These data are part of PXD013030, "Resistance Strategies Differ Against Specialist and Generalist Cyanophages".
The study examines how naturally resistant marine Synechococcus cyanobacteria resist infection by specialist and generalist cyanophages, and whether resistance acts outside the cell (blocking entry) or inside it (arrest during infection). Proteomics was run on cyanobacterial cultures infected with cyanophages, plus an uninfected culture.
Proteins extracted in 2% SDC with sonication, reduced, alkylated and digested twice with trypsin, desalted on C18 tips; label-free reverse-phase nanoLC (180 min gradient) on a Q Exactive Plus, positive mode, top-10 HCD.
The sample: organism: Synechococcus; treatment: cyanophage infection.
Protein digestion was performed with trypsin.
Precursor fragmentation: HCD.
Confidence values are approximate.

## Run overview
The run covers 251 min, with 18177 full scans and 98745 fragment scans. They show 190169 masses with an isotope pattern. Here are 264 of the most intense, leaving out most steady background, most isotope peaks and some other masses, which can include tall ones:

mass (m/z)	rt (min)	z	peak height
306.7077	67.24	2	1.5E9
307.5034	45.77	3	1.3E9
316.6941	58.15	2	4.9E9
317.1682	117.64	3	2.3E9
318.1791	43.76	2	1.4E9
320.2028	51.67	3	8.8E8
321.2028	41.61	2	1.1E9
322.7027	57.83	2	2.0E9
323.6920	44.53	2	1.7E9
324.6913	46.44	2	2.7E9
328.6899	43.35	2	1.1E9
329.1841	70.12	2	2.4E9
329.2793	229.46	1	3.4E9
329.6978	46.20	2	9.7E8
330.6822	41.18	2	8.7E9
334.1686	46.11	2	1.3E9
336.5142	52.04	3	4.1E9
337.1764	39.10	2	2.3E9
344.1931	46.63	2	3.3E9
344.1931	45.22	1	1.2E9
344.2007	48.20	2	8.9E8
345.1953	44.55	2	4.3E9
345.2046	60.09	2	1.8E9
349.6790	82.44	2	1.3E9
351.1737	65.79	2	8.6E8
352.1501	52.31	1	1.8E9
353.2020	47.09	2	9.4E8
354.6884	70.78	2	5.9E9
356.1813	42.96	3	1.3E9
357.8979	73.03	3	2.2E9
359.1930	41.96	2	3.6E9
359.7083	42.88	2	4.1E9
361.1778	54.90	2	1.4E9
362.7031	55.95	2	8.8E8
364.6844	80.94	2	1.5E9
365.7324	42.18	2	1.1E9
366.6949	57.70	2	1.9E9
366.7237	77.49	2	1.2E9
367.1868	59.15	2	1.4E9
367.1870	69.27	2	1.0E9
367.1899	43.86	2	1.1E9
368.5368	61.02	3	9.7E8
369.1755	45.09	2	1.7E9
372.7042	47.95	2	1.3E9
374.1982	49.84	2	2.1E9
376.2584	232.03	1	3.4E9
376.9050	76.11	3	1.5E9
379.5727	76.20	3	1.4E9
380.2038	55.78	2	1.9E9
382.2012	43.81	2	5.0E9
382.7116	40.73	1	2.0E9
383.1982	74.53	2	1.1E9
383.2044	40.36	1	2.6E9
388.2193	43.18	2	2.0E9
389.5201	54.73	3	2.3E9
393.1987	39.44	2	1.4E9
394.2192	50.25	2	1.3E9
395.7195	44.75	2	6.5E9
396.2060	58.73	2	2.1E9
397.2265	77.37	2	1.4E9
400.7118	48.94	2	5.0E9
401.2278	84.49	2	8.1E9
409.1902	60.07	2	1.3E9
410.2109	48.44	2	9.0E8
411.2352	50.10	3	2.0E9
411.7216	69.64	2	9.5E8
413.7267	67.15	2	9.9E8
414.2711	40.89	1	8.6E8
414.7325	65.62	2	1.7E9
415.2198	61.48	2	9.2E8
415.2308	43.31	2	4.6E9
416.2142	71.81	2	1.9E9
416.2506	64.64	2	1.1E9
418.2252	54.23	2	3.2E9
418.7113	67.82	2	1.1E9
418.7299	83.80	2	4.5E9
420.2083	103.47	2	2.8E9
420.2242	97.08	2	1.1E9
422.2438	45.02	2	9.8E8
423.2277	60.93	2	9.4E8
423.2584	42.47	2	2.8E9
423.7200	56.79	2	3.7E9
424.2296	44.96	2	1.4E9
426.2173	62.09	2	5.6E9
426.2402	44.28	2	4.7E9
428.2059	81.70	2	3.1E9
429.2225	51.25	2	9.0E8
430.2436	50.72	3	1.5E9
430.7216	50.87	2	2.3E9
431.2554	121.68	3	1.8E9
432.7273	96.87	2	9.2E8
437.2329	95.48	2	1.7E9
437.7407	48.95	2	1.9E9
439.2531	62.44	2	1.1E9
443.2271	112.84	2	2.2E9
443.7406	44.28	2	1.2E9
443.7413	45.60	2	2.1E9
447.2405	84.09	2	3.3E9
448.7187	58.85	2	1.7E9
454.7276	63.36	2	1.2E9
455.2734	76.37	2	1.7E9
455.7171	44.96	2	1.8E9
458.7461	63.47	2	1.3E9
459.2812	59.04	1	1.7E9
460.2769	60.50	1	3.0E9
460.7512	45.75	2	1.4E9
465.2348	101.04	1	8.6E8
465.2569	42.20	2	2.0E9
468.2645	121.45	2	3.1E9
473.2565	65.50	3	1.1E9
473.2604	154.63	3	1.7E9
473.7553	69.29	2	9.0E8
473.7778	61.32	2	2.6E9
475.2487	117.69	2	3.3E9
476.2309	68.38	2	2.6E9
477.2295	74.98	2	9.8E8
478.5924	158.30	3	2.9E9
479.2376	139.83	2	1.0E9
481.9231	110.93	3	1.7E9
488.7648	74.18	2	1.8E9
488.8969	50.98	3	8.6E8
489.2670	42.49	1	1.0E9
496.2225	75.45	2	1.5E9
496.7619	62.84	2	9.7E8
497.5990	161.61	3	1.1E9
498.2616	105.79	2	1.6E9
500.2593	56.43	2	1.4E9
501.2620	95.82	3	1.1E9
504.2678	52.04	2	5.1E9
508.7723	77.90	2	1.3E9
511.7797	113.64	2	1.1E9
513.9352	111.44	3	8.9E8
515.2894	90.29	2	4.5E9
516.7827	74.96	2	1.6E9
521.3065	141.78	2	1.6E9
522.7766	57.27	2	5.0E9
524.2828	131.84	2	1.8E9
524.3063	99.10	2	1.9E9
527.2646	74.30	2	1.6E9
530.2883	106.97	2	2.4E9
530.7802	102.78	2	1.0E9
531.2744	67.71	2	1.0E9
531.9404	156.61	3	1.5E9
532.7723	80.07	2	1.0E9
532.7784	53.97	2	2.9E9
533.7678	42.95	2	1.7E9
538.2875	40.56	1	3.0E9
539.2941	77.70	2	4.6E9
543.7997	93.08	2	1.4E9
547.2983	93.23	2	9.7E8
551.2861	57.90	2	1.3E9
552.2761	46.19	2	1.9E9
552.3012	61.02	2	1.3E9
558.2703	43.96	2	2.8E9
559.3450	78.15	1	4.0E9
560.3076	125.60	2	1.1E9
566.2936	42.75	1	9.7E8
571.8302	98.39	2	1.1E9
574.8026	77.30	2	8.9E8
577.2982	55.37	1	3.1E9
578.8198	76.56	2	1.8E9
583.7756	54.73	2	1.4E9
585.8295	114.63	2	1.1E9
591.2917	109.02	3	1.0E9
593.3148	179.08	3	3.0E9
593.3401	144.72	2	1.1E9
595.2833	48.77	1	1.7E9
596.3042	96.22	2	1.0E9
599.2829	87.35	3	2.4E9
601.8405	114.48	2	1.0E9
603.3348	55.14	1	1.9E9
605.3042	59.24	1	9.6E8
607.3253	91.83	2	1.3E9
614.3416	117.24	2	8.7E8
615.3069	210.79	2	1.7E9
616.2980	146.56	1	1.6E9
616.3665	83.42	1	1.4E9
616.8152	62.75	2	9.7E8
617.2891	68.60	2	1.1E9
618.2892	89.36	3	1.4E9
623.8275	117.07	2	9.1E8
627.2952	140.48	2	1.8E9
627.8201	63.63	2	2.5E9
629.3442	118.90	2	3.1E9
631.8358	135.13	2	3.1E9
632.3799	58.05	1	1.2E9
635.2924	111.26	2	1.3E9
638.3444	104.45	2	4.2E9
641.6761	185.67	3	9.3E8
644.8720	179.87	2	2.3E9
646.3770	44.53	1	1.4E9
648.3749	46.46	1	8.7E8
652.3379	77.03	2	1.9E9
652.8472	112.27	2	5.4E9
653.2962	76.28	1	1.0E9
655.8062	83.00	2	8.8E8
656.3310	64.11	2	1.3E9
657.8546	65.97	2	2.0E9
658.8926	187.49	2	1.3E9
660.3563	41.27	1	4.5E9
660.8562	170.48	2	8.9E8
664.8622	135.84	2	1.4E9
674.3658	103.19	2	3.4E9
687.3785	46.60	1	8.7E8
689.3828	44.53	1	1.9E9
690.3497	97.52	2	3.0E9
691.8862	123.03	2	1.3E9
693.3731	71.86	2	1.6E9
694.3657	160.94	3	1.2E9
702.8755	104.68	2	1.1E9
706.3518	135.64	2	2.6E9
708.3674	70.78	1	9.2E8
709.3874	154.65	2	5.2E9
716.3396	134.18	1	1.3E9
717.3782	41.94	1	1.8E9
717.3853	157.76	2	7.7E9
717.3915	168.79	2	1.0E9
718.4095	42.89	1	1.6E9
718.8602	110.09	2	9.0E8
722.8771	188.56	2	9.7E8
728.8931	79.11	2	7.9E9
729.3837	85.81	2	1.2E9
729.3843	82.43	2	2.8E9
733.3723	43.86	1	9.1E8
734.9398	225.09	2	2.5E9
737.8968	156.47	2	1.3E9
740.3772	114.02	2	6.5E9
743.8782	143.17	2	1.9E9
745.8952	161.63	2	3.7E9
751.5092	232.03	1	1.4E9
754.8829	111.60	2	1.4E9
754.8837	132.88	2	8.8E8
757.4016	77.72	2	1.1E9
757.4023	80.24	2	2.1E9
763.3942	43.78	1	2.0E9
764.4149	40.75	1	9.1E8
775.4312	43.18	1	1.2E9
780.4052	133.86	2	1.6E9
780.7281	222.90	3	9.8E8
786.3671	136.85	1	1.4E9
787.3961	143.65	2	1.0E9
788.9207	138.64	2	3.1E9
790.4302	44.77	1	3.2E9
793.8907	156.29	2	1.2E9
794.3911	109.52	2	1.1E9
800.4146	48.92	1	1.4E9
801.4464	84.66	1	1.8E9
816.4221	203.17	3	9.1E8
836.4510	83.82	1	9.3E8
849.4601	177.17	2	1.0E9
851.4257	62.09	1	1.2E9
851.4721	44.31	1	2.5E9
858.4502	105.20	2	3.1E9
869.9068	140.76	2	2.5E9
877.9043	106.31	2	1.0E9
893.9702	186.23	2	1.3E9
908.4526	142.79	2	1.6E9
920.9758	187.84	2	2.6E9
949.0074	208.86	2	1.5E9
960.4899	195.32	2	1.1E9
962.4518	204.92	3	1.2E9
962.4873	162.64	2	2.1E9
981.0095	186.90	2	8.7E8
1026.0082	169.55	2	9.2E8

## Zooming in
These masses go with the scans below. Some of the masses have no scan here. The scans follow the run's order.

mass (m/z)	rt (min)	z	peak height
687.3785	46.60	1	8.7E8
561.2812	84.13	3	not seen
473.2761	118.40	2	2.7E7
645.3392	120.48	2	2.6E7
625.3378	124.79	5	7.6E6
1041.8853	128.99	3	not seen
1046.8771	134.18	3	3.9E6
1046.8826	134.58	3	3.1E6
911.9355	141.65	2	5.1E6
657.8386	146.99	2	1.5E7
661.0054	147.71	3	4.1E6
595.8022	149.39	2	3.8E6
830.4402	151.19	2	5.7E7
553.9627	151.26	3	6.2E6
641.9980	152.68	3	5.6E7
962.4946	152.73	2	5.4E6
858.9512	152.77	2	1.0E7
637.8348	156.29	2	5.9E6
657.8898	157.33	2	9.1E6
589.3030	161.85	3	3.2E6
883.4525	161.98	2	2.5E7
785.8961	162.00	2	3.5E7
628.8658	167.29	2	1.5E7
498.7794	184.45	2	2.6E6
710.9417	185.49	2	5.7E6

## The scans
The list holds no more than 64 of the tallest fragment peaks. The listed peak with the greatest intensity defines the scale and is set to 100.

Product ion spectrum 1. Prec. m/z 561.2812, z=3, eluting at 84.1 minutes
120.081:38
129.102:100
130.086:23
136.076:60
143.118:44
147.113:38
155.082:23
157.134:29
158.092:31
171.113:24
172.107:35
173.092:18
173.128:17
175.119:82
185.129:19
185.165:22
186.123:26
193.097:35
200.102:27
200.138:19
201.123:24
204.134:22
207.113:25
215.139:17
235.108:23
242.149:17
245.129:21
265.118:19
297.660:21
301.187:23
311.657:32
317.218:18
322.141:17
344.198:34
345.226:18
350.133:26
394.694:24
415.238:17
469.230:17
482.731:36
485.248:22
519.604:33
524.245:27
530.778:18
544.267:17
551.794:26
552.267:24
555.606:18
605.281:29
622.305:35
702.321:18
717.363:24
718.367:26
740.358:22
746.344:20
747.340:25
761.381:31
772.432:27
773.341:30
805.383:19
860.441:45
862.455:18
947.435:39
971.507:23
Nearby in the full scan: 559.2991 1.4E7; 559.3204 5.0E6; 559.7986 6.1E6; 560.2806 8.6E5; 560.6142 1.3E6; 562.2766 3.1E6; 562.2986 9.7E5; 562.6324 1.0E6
Assigned peaks: 175.119 = y1 +R, 605.281 = y5, 718.367 = y6 +L, 947.435 = y8 +ND, 485.248 = b4, 622.305 = b5 +H, 311.657 = b5++, 482.731 = b8++ +LND, 158.092 = y1-NH3, 555.606 = prec-NH3+++
Call: RAEQHLNDLMNQGR (confidence 90%)

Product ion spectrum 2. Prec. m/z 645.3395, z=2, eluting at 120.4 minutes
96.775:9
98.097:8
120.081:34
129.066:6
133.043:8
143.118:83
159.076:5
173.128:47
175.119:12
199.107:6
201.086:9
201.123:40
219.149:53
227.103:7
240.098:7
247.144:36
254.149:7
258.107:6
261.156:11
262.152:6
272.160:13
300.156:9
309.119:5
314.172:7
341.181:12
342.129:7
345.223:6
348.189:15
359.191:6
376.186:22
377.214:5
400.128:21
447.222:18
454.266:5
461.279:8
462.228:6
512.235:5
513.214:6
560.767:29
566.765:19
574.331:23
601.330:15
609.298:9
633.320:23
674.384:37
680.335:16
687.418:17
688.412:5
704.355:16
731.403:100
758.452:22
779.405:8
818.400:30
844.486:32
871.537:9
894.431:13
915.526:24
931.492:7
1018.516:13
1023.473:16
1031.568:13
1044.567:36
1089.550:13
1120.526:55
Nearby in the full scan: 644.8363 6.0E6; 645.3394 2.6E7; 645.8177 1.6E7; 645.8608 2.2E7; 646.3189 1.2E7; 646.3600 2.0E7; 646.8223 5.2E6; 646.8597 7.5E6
Assigned peaks: nothing assigned
Call: unidentified

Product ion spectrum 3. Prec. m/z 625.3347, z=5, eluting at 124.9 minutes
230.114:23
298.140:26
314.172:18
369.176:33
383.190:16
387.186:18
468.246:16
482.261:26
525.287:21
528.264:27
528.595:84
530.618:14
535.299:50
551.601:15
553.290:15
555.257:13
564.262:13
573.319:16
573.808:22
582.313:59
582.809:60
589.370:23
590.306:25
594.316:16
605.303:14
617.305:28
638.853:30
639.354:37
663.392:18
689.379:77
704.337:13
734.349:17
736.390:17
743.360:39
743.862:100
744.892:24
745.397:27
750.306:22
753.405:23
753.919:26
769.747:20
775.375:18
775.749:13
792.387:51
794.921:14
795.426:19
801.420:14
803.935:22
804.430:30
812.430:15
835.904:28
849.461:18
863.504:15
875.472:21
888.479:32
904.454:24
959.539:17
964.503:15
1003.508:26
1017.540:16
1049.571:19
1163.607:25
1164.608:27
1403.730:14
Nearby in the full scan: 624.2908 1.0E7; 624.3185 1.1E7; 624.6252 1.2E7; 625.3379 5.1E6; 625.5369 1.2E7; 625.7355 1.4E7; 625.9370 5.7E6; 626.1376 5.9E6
Assigned peaks: 535.299 = y5, 663.392 = y6 +K, 863.504 = y8 +TV, 1049.571 = y10 +GE, 525.287 = y10++, 1163.607 = y11 +N, 582.313 = y11++, 638.853 = y12++ +I, 689.379 = y13++ +T, 753.405 = y14++ +Q, 803.935 = y15++ +T, 639.354 = y18+++ +PVI, 314.172 = b3 +AIE, 1403.730 = b14, 573.808 = y11-NH3++, 744.892 = y14-NH3++, 794.921 = y15-H2O++, 795.426 = y15-NH3++, 383.190 = b4-H2O, 482.261 = b5-H2O, 553.290 = b6-H2O, 387.186 = internal-ESVA, 605.303 = internal-PSHSPV, 745.397 = y14-NH3++ 13C, 804.430 = y15++ 13C, 1164.608 = y11 13C
Call: AIESVAVEPSHSPVITQTINGETVKPGPHK (confidence 90%)

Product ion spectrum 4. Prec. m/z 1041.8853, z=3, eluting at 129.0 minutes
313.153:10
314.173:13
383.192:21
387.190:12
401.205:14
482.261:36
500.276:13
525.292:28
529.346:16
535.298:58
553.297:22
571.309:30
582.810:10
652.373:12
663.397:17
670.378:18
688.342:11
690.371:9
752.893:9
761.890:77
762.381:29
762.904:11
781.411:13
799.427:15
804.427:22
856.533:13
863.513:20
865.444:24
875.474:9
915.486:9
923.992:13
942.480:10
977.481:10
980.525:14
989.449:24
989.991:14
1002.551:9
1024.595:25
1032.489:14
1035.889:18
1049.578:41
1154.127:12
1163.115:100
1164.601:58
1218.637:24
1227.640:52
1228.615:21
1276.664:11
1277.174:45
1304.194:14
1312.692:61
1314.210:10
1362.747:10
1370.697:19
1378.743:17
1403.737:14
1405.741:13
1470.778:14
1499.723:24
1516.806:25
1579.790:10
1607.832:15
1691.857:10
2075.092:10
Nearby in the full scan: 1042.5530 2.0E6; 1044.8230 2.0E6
Against scan 3, the neutral mass is about 1.00 Da heavier. Recurring here: scan 3's b3, b14, y5, y6, y8, y10 and y10++. Moved by the same mass, divided by the ion's charge: scan 3's y11 to 1164.601, y11++ to 582.810, y15++ to 804.427.
Assigned peaks: 535.298 = y5, 663.397 = y6 +K, 863.513 = y8 +TV, 1049.578 = y10 +GE, 525.292 = y10++, 1164.601 = y11 +N[Deamidated], 582.810 = y11++, 1378.743 = y13 +TI, 1607.832 = y15 +TQ, 804.427 = y15++, 1002.551 = y19++, 1163.115 = y22++ +PSH, 1227.640 = y23++ +E, 1277.174 = y24++ +V, 1312.692 = y25++ +A, 1405.741 = y27++ +SV, 314.173 = b3 +AIE, 401.205 = b4 +S, 500.276 = b5 +V, 571.309 = b6 +A, 670.378 = b7 +V, 799.427 = b8 +E, 1403.737 = b14, 1516.806 = b15 +I, 923.992 = b18++ +TQT, 980.525 = b19++ +I, 2075.092 = b20 +N[Deamidated], 1154.127 = y22-H2O++, 1218.637 = y23-H2O++, 1304.194 = y25-NH3++, 383.192 = b4-H2O, 482.261 = b5-H2O, 553.297 = b6-H2O, 652.373 = b7-H2O, 781.411 = b8-H2O, 1035.889 = prec-H2O+++, 387.190 = internal-ESVA
Call: AIESVAVEPSHSPVITQTIN[Deamidated]GETVKPGPHK (confidence 99%)

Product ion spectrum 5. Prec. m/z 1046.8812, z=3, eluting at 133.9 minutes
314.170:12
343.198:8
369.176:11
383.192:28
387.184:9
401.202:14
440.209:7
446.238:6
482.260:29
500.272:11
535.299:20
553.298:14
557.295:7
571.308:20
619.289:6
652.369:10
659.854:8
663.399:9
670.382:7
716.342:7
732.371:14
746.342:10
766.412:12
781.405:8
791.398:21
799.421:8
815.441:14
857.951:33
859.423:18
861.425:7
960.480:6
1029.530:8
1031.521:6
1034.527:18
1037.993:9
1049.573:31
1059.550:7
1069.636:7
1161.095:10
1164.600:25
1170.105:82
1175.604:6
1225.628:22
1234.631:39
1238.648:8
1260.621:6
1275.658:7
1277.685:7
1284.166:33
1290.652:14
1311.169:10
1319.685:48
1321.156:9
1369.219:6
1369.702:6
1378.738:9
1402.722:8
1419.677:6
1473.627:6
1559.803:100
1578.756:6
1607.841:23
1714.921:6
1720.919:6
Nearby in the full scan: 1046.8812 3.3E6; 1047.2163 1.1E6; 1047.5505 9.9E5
Assigned peaks: 535.299 = y5, 663.399 = y6 +K, 1049.573 = y10, 314.170 = b3 +AIE, 401.202 = b4 +S, 500.272 = b5 +V, 571.308 = b6 +A, 670.382 = b7 +V, 799.421 = b8 +E, 1238.648 = b24++, 1275.658 = y24-H2O++, 1311.169 = y25-H2O++, 383.192 = b4-H2O, 482.260 = b5-H2O, 553.298 = b6-H2O, 652.369 = b7-H2O, 781.405 = b8-H2O, 343.198 = internal-ITQ
Call: AIESVAVEPSH[Oxidation]SPVITQTINGETVKPGPHK (confidence 15%); or AIESVAVEP[Oxidation]SHSPVITQTINGETVKPGPHK (confidence 10%); or AIESVAVEPSHSP[Oxidation]VITQTINGETVKPGPHK (confidence 10%); or another sequence or form (confidence 65%)

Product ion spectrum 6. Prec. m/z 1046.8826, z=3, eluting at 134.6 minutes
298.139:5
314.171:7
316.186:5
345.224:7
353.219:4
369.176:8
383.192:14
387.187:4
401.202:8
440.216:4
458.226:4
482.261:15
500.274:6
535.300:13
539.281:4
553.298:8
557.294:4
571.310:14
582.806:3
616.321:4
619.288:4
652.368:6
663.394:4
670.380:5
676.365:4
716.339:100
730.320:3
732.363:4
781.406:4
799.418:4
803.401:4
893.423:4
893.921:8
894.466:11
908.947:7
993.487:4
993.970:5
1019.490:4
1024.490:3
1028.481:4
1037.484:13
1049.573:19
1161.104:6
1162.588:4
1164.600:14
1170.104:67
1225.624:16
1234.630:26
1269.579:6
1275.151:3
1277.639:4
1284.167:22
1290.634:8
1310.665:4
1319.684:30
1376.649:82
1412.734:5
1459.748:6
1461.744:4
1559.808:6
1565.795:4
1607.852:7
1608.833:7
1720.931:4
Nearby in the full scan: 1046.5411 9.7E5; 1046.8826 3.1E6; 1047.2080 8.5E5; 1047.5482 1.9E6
Assigned peaks: 535.300 = y5, 663.394 = y6 +K, 1049.573 = y10, 314.171 = b3 +AIE, 401.202 = b4 +S, 500.274 = b5 +V, 571.310 = b6 +A, 670.380 = b7 +V, 799.418 = b8 +E, 383.192 = b4-H2O, 482.261 = b5-H2O, 553.298 = b6-H2O, 652.368 = b7-H2O, 781.406 = b8-H2O
Call: AIESVAVEPSH[Oxidation]SPVITQTINGETVKPGPHK (confidence 15%); or AIESVAVEP[Oxidation]SHSPVITQTINGETVKPGPHK (confidence 10%); or AIESVAVEPSHSP[Oxidation]VITQTINGETVKPGPHK (confidence 10%); or another sequence or form (confidence 65%)

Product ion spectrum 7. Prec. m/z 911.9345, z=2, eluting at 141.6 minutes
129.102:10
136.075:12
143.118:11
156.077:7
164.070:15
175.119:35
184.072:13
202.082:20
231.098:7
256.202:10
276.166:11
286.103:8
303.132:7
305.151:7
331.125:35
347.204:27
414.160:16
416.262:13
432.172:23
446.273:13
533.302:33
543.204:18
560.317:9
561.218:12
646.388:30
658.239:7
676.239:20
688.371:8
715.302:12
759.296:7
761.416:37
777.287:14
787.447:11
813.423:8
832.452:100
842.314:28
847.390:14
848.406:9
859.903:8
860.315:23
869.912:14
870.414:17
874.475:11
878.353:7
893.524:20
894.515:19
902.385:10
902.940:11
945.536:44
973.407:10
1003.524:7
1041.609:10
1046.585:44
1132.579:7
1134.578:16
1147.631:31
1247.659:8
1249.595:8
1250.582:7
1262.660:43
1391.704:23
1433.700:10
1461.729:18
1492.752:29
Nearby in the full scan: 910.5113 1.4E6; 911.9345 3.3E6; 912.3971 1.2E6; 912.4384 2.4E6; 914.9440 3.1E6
Assigned peaks: 175.119 = y1 +R, 276.166 = y2 +T, 347.204 = y3 +A, 446.273 = y4 +V, 533.302 = y5 +S, 646.388 = y6 +L, 761.416 = y7 +D, 832.452 = y8 +A, 945.536 = y9 +I, 1046.585 = y10 +T, 1147.631 = y11 +T, 1262.660 = y12 +D, 1391.704 = y13 +E, 1492.752 = y14 +T, 202.082 = b2 +[Carbamidomethyl]-SG, 331.125 = b3 +E, 432.172 = b4 +T, 561.218 = b5 +E, 676.239 = b6 +D, 777.287 = b7 +T, 184.072 = b2-H2O, 414.160 = b4-H2O, 543.204 = b5-H2O, 973.407 = b9-H2O, 303.132 = a3, 902.940 = prec-H2O++, 231.098 = internal-ET
Call: [Carbamidomethyl]-SGETEDTTIADLSVATR (confidence 75%); or another sequence or form (confidence 25%)

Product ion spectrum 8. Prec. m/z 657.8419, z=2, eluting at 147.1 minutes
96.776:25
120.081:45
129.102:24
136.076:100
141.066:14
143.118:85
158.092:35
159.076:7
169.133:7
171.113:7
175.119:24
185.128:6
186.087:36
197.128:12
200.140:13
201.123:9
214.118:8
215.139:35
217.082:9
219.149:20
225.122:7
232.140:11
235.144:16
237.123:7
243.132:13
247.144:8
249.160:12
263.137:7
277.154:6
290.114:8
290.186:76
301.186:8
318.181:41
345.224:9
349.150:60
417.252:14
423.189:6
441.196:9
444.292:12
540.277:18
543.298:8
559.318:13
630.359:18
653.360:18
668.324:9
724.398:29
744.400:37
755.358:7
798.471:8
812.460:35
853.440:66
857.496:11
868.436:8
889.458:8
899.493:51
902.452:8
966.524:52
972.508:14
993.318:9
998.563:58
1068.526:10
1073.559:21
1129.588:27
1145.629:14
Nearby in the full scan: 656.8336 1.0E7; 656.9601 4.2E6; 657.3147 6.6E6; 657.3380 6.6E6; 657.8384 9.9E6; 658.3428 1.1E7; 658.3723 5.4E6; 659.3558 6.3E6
Assigned peaks: 175.119 = y1 +R, 540.277 = y4 +TYT, 653.360 = y5 +L, 724.398 = y6 +A, 853.440 = y7 +E, 966.524 = y8 +I, 1129.588 = y9 +Y, 186.087 = b2 +NA, 349.150 = b3 +Y, 318.181 = y5-H2O++, 158.092 = a2, 136.076 = immonium Y
Call: NAYIEALTYTR (confidence 90%)

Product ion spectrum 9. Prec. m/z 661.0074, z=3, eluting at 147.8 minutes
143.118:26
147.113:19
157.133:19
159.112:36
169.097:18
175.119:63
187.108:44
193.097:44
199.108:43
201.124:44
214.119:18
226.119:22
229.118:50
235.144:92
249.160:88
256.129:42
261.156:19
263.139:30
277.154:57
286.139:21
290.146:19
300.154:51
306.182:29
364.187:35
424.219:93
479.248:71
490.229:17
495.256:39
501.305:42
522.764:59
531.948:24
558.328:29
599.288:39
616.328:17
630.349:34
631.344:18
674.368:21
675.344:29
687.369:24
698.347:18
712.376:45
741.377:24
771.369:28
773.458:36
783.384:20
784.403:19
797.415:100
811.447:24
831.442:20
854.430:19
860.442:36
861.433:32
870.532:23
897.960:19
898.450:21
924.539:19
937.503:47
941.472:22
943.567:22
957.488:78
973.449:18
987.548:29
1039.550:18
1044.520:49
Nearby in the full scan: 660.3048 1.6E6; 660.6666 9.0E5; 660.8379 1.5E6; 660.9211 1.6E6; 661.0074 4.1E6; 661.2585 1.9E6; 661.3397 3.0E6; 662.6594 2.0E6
Assigned peaks: 175.119 = y1 +R, 599.288 = y4 +TH[Carbamidomethyl]E, 300.154 = y4++, 712.376 = y5 +L, 811.447 = y6 +V, 924.539 = y7 +L, 1039.550 = y8 +D, 797.415 = y13++, 854.430 = y14++ +N, 897.960 = y15++ +S, 941.472 = y16++ +S, 187.108 = b2 +VS, 169.097 = b2-H2O, 256.129 = b3-H2O, 159.112 = a2
Call: VSSNPSELQDLVLTH[Carbamidomethyl]ER (confidence 55%); or VSSNPSELQDLVLTHE[Carbamidomethyl]R (confidence 15%); or another sequence or form (confidence 30%)

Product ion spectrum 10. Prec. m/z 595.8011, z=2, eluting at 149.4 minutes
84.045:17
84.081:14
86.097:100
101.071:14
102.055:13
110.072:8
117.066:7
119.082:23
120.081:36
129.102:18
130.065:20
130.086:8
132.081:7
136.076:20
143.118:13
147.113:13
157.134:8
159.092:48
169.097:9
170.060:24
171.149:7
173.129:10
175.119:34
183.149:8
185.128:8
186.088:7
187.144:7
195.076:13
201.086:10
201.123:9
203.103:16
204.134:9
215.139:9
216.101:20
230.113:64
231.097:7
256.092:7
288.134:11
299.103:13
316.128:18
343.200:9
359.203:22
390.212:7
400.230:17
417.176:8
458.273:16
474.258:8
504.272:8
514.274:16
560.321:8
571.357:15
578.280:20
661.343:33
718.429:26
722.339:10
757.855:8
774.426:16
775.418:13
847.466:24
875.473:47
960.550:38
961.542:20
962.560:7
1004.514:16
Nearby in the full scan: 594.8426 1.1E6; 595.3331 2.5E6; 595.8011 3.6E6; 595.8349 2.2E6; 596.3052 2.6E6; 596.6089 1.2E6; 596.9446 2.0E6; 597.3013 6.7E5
Assigned peaks: 175.119 = y1 +R, 400.230 = y3 +PQ, 514.274 = y4 +N, 661.343 = y5 +F, 774.426 = y6 +L, 875.473 = y7 +T, 1004.514 = y8 +E, 316.128 = b2 +WE, 417.176 = b3 +T, 288.134 = a2, 84.045 = immonium E-H2O, 86.097 = immonium L/I, 101.071 = immonium Q, 102.055 = immonium E, 120.081 = immonium F, 159.092 = immonium W
Call: WETLFNPQR (confidence 99%)
Probably mixed in: TQLEFIVPSR (2+, m/z 595.33): 230.113 = b2, 343.200 = b3, 359.203 = y3, 458.273 = y4, 571.357 = y5, 718.429 = y6, 847.466 = y7, 960.550 = y8

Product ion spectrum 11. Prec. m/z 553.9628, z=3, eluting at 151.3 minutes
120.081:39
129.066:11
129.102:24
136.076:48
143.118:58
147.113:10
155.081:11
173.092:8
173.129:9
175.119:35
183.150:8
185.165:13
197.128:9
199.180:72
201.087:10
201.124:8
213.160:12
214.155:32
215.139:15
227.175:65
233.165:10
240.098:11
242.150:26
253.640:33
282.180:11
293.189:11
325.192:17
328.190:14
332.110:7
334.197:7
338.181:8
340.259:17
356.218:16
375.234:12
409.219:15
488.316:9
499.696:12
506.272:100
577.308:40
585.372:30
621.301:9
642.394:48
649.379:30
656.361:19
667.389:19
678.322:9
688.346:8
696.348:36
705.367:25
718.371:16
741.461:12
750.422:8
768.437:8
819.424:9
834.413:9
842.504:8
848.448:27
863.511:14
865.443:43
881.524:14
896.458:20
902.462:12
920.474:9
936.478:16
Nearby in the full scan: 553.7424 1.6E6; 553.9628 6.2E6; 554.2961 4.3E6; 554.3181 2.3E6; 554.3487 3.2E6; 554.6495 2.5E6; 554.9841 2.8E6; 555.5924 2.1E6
Assigned peaks: 175.119 = y1 +R, 409.219 = y3 +FS, 506.272 = y4 +P, 253.640 = y4++, 577.308 = y5 +A, 705.367 = y6 +Q, 834.413 = y7 +E, 227.175 = b2 +LL, 356.218 = b3 +E, 688.346 = y6-NH3, 199.180 = a2, 120.081 = immonium F
Call: LLELQGTAEQAPFSR (confidence 99%)

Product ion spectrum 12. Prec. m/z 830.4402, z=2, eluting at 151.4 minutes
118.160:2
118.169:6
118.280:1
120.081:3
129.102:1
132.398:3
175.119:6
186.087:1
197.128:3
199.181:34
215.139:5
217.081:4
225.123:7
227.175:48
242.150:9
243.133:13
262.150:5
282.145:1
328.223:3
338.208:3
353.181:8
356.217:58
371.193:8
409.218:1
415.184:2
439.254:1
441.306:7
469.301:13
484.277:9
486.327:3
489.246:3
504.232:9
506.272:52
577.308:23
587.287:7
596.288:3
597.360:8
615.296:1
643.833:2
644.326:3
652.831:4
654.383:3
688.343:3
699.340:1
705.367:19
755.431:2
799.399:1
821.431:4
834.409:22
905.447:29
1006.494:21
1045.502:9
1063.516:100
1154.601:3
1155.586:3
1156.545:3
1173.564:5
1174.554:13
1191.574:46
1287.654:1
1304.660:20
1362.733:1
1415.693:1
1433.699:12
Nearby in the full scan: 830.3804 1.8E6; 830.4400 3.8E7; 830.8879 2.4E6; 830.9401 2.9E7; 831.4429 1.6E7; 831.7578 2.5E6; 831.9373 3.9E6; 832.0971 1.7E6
The same neutral mass as scan 11, in a different charge state and at about the same time. The peaks in common include scan 11's b2, b3, y1, y3, y4, y5, y6 and y7.
Assigned peaks: 175.119 = y1 +R, 262.150 = y2 +S, 409.218 = y3 +F, 506.272 = y4 +P, 577.308 = y5 +A, 705.367 = y6 +Q, 834.409 = y7 +E, 905.447 = y8 +A, 1006.494 = y9 +T, 1063.516 = y10 +G, 1191.574 = y11 +Q, 596.288 = y11++, 1304.660 = y12 +L, 652.831 = y12++, 1433.699 = y13 +E, 227.175 = b2 +LL, 356.217 = b3 +E, 469.301 = b4 +L, 597.360 = b5 +Q, 654.383 = b6 +G, 755.431 = b7 +T, 1154.601 = b11, 489.246 = y4-NH3, 688.343 = y6-NH3, 1045.502 = y10-H2O, 1173.564 = y11-H2O, 1174.554 = y11-NH3, 587.287 = y11-H2O++, 643.833 = y12-H2O++, 1415.693 = y13-H2O, 338.208 = b3-H2O, 199.181 = a2, 328.223 = a3, 441.306 = a4, 821.431 = prec-H2O++, 186.087 = internal-QG, 215.139 = internal-LE-CO, 225.123 = internal-LE-H2O, 242.150 = internal-LQ, 243.133 = internal-LE, 353.181 = internal-ELQ-H2O, 371.193 = internal-ELQ, 484.277 = internal-LELQ, 120.081 = immonium F
Call: LLELQGTAEQAPFSR (confidence 99%)

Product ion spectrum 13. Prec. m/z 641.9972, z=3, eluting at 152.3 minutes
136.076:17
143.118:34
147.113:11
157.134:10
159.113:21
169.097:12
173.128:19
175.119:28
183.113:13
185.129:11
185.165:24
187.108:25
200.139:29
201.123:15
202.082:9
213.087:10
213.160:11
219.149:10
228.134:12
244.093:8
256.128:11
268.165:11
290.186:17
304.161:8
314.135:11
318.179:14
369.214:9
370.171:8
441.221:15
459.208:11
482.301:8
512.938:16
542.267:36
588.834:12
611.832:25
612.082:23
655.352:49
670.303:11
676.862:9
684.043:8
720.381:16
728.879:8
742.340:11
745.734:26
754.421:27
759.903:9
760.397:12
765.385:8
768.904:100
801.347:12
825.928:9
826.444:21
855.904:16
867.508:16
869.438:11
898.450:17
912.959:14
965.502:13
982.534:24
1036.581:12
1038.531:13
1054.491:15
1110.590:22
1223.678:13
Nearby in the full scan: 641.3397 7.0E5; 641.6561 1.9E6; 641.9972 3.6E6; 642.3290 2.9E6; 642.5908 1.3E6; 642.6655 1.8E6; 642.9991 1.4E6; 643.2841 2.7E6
Assigned peaks: 175.119 = y1 +R, 304.161 = y2 +E, 441.221 = y3 +H, 542.267 = y4 +T, 655.352 = y5 +L, 754.421 = y6 +V, 867.508 = y7 +L, 982.534 = y8 +D, 1110.590 = y9 +Q, 1223.678 = y10 +L, 676.862 = y11++ +E, 720.381 = y12++ +S, 768.904 = y13++ +P, 825.928 = y14++ +N, 869.438 = y15++ +S, 912.959 = y16++ +S, 187.108 = b2 +VS, 965.502 = y8-NH3, 759.903 = y13-H2O++, 760.397 = y13-NH3++, 169.097 = b2-H2O, 256.128 = b3-H2O, 370.171 = b4-H2O, 159.113 = a2, 185.165 = internal-LV-CO, 202.082 = internal-SN, 213.160 = internal-LV, 244.093 = internal-QD, 314.135 = internal-PSE, 670.303 = internal-PSELQD
Call: VSSNPSELQDLVLTHER (confidence 99%)

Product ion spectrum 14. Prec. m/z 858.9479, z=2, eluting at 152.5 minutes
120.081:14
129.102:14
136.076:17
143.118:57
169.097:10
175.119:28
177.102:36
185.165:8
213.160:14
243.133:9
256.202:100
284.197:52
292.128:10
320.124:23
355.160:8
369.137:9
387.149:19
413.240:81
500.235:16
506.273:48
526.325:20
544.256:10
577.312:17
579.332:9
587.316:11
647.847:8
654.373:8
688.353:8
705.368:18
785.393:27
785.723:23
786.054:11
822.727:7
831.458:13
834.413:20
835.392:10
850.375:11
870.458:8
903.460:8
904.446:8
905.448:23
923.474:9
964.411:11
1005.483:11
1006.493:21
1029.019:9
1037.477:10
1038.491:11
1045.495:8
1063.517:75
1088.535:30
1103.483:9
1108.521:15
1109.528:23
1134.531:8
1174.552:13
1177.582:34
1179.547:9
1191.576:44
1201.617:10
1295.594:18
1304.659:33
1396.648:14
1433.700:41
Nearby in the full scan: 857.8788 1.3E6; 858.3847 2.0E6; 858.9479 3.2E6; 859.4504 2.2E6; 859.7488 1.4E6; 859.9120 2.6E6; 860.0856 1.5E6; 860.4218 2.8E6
Compared with scan 11, this peptide measures about 57.01 Da heavier. The peaks in common include that scan's y1, y4, y5, y6 and y7. Moved by the same mass: that scan's b2 to 284.197, b3 to 413.240.
Assigned peaks: 175.119 = y1 +R, 506.273 = y4 +PFS, 577.312 = y5 +A, 705.368 = y6 +Q, 834.413 = y7 +E, 905.448 = y8 +A, 1006.493 = y9 +T, 1063.517 = y10 +G, 1191.576 = y11 +Q, 1304.659 = y12 +L, 1433.700 = y13 +E, 284.197 = b2 +[Carbamidomethyl]-LL, 413.240 = b3 +E, 526.325 = b4 +L, 1174.552 = y11-NH3, 143.118 = a1, 256.202 = a2, 169.097 = internal-AP, 243.133 = internal-LE, 120.081 = immonium F
Call: [Carbamidomethyl]-LLELQGTAEQAPFSR (confidence 65%); or another sequence or form (confidence 35%)

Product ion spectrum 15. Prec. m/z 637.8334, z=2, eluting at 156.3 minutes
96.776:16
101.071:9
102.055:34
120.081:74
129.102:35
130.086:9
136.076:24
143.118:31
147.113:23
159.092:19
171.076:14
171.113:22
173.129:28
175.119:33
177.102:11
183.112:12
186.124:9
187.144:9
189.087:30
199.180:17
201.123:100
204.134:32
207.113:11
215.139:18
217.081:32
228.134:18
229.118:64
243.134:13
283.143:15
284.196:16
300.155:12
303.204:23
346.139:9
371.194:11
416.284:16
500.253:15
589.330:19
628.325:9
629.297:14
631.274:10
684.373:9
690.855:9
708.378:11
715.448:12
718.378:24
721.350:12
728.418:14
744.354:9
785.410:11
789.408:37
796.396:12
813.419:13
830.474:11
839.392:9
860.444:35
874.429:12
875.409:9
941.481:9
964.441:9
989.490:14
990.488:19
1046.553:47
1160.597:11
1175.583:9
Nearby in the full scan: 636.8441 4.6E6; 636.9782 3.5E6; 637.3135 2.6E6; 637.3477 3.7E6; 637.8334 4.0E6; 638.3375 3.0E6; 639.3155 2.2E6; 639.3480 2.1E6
Assigned peaks: 147.113 = y1 +K, 204.134 = y2 +G, 303.204 = y3 +V, 416.284 = y4 +I, 715.448 = y6 +WL, 830.474 = y7 +D, 1046.553 = y9 +SE, 1175.583 = y10 +E, 229.118 = b2 +VE, 129.102 = y1-H2O, 130.086 = y1-NH3, 186.124 = y2-H2O, 201.123 = a2, 102.055 = immonium E, 159.092 = immonium W
Call: VESEDWLIVGK (confidence 99%)
Probably mixed in: LGLEAAESIVDR (2+, m/z 636.84): 171.113 = b2, 175.119 = y1, 284.196 = b3, 589.330 = y5, 789.408 = y7, 860.444 = y8, 989.490 = y9

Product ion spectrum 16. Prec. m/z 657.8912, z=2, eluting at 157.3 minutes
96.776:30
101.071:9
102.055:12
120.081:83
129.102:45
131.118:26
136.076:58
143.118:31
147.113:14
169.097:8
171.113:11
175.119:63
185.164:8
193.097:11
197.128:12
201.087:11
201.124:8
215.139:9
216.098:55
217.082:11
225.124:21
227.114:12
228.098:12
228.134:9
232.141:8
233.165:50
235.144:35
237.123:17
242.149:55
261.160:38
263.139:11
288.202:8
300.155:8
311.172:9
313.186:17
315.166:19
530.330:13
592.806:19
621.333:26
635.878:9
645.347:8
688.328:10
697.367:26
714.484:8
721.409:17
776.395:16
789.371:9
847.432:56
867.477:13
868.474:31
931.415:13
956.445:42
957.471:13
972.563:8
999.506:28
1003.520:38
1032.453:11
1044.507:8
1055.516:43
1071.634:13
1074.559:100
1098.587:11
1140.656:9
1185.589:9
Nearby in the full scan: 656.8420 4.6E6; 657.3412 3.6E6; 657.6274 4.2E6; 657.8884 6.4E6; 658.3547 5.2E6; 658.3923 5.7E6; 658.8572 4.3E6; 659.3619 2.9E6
Assigned peaks: 175.119 = y1 +R, 288.202 = y2 +L, 714.484 = y6, 972.563 = y8 +EE, 1071.634 = y9 +V, 1140.656 = b10, 227.114 = b2-NH3, 102.055 = immonium E
Call: SRVEEVLTILR (confidence 90%)

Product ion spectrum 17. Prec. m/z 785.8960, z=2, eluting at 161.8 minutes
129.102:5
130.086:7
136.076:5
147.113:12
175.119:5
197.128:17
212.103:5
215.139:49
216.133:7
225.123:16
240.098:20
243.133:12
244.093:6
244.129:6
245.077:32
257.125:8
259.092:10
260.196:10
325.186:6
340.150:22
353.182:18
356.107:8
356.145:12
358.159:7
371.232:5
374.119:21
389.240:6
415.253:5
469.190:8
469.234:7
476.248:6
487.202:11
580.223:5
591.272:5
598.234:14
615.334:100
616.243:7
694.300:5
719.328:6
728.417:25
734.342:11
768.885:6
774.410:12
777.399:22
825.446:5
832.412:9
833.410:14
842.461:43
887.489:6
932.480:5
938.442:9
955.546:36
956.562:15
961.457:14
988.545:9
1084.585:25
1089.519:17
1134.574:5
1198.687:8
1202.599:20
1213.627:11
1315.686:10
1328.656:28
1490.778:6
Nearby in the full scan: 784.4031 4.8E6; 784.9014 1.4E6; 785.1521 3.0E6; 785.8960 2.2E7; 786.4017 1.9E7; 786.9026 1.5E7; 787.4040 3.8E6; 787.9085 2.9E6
Assigned peaks: 147.113 = y1 +K, 260.196 = y2 +I, 389.240 = y3 +E, 615.334 = y5 +PE, 728.417 = y6 +L, 842.461 = y7 +N, 955.546 = y8 +L, 1084.585 = y9 +E, 1213.627 = y10 +E, 1328.656 = y11 +D, 243.133 = b2 +EL, 358.159 = b3 +D, 487.202 = b4 +E, 616.243 = b5 +E, 129.102 = y1-H2O, 130.086 = y1-NH3, 371.232 = y3-H2O, 225.123 = b2-H2O, 340.150 = b3-H2O, 469.190 = b4-H2O, 598.234 = b5-H2O, 938.442 = b8-H2O, 215.139 = a2, 245.077 = internal-DE, 259.092 = internal-EE, 325.186 = internal-NLP, 356.107 = internal-DEE-H2O, 356.145 = internal-PEE, 374.119 = internal-DEE
Call: ELDEELNLPEEIK (confidence 99%)

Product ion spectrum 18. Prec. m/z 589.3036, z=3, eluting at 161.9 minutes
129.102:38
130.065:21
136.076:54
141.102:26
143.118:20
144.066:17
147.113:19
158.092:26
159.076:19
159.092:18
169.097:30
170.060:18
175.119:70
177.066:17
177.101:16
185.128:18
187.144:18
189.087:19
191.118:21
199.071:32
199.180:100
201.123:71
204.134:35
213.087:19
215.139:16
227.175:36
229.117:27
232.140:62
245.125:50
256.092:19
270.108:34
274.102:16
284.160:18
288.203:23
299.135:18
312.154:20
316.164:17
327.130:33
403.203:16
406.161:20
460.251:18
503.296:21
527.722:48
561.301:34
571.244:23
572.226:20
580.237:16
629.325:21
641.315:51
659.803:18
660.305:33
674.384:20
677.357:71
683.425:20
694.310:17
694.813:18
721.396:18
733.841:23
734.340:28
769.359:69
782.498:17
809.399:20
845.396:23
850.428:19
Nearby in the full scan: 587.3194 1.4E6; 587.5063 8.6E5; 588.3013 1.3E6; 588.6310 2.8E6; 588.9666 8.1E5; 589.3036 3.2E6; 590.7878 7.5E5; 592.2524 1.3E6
Assigned peaks: 175.119 = y1 +R, 503.296 = y4 +TVQ, 677.357 = y6 +SS, 229.117 = b2 +DL, 158.092 = y1-NH3, 312.154 = b3-H2O, 201.123 = a2, 136.076 = immonium Y
Call: DLTYLTGPDLSSTVQR (confidence 90%)

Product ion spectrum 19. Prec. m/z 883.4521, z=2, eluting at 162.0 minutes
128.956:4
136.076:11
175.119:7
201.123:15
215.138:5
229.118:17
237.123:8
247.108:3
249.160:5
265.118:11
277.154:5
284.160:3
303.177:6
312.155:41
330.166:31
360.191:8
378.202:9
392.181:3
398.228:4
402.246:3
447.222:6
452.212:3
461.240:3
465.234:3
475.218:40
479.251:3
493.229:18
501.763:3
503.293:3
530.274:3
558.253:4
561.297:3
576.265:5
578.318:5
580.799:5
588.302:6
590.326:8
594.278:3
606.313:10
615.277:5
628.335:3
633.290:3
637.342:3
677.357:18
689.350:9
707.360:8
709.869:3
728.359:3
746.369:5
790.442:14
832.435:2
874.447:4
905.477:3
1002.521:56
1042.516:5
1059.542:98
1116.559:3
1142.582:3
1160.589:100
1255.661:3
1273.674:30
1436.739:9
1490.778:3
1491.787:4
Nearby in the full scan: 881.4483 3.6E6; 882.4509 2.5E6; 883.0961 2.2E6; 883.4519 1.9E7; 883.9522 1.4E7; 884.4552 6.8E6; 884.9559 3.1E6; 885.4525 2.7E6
The same neutral mass as scan 18, at another charge and at about the same time. Recurring here: that scan's b2, y1, y4 and y6.
Assigned peaks: 175.119 = y1 +R, 303.177 = y2 +Q, 402.246 = y3 +V, 503.293 = y4 +T, 590.326 = y5 +S, 677.357 = y6 +S, 790.442 = y7 +L, 905.477 = y8 +D, 1002.521 = y9 +P, 501.763 = y9++, 1059.542 = y10 +G, 530.274 = y10++, 1160.589 = y11 +T, 580.799 = y11++, 1273.674 = y12 +L, 637.342 = y12++, 1436.739 = y13 +Y, 229.118 = b2 +DL, 330.166 = b3 +T, 493.229 = b4 +Y, 606.313 = b5 +L, 707.360 = b6 +T, 1042.516 = y10-NH3, 1142.582 = y11-H2O, 1255.661 = y12-H2O, 628.335 = y12-H2O++, 709.869 = y13-H2O++, 312.155 = b3-H2O, 475.218 = b4-H2O, 588.302 = b5-H2O, 689.350 = b6-H2O, 746.369 = b7-H2O, 201.123 = a2, 465.234 = a4, 578.318 = a5, 874.447 = prec-H2O++, 215.138 = internal-LT, 237.123 = internal-TY-CO, 247.108 = internal-TY-H2O, 249.160 = internal-YL-CO, 265.118 = internal-TY, 277.154 = internal-YL, 360.191 = internal-LTY-H2O, 378.202 = internal-LTY, 479.251 = internal-TYLT, 136.076 = immonium Y
Call: DLTYLTGPDLSSTVQR (confidence 99%)

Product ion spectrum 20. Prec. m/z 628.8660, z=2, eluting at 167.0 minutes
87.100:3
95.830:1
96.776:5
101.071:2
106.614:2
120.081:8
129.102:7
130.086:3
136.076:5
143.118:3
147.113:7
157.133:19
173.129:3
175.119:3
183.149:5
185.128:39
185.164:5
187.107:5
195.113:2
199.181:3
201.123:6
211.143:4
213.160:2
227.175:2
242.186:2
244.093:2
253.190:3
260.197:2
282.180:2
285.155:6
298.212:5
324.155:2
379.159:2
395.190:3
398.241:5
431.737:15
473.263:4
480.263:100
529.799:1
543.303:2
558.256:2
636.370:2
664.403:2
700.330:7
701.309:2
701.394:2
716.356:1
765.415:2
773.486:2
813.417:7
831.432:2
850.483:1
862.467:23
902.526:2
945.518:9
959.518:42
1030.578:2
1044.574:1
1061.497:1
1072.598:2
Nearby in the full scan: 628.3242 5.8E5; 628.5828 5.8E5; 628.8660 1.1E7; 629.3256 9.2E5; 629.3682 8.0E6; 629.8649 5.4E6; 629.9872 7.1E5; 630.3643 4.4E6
Assigned peaks: 147.113 = y1 +K, 260.197 = y2 +L, 636.370 = y6, 765.415 = y7 +E, 862.467 = y8 +P, 431.737 = y8++, 959.518 = y9 +P, 480.263 = y9++, 1072.598 = y10 +L, 185.128 = b2 +AL, 298.212 = b3 +L, 129.102 = y1-H2O, 130.086 = y1-NH3, 242.186 = y2-H2O, 157.133 = a2, 183.149 = internal-LP-CO, 195.113 = internal-PP, 199.181 = internal-LL-CO, 211.143 = internal-LP, 227.175 = internal-LL, 324.155 = internal-PPE, 395.190 = internal-PPEA, 558.256 = internal-PPEAY, 136.076 = immonium Y
Call: ALLPPEAYAALK (confidence 99%)

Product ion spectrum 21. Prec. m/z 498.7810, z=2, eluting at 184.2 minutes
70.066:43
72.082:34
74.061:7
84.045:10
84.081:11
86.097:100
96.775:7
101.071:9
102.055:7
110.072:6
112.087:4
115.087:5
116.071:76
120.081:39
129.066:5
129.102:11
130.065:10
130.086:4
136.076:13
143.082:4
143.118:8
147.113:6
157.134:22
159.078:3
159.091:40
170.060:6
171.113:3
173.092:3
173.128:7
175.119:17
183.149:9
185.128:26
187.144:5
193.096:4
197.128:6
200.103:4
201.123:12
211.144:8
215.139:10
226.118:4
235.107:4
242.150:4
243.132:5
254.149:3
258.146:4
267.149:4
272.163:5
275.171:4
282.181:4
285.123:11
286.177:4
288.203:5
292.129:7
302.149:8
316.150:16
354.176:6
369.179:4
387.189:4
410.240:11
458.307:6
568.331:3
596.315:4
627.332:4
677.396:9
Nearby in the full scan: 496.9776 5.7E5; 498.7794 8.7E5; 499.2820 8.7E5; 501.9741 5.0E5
Assigned peaks: nothing assigned
Call: no confident match

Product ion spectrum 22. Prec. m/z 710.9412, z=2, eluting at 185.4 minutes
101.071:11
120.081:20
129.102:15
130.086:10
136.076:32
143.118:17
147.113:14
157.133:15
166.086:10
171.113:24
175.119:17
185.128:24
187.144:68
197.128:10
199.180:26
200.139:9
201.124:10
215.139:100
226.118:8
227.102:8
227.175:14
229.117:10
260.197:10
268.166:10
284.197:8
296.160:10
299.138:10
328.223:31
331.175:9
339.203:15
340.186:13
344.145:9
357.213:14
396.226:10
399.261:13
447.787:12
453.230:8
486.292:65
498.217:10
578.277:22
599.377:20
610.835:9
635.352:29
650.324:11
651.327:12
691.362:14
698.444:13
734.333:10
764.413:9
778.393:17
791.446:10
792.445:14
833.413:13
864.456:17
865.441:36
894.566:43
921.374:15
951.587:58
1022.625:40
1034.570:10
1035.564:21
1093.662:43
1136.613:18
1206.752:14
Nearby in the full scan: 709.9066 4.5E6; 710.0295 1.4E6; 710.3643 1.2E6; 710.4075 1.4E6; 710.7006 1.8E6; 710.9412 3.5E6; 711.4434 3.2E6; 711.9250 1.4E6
Assigned peaks: 147.113 = y1 +K, 260.197 = y2 +L, 486.292 = y4 +PE, 599.377 = y5 +L, 698.444 = y6 +V, 894.566 = y8 +PV, 447.787 = y8++, 951.587 = y9 +G, 1022.625 = y10 +A, 1093.662 = y11 +A, 1206.752 = y12 +I, 215.139 = b2 +TL, 328.223 = b3 +I, 399.261 = b4 +A, 129.102 = y1-H2O, 130.086 = y1-NH3, 197.128 = b2-H2O, 187.144 = a2, 157.133 = internal-IA-CO, 185.128 = internal-IA, 199.180 = internal-LI-CO, 226.118 = internal-AGP, 227.102 = internal-PE, 227.175 = internal-LI, 340.186 = internal-LPE
Call: TLIAAGPVVLPELK (confidence 99%)

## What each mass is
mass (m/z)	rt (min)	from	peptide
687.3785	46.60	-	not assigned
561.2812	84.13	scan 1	RAEQHLNDLMNQGR
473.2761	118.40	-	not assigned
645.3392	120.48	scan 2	not assigned
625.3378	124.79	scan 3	AIESVAVEPSHSPVITQTINGETVKPGPHK
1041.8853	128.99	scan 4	AIESVAVEPSHSPVITQTIN[Deamidated]GETVKPGPHK
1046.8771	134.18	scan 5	AIESVAVEPSH[Oxidation]SPVITQTINGETVKPGPHK (only a guess)
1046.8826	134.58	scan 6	AIESVAVEPSH[Oxidation]SPVITQTINGETVKPGPHK (only a guess)
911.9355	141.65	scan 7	[Carbamidomethyl]-SGETEDTTIADLSVATR (uncertain)
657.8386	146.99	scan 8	NAYIEALTYTR
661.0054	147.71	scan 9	VSSNPSELQDLVLTH[Carbamidomethyl]ER (uncertain)
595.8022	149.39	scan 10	WETLFNPQR
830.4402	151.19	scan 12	LLELQGTAEQAPFSR
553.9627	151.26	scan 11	LLELQGTAEQAPFSR
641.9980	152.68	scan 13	VSSNPSELQDLVLTHER
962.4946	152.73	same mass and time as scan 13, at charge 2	VSSNPSELQDLVLTHER
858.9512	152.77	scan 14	[Carbamidomethyl]-LLELQGTAEQAPFSR (uncertain)
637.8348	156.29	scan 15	VESEDWLIVGK
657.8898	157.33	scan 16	SRVEEVLTILR
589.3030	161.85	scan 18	DLTYLTGPDLSSTVQR
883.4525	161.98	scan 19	DLTYLTGPDLSSTVQR
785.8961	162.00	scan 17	ELDEELNLPEEIK
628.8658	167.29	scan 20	ALLPPEAYAALK
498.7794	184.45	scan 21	not assigned
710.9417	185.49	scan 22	TLIAAGPVVLPELK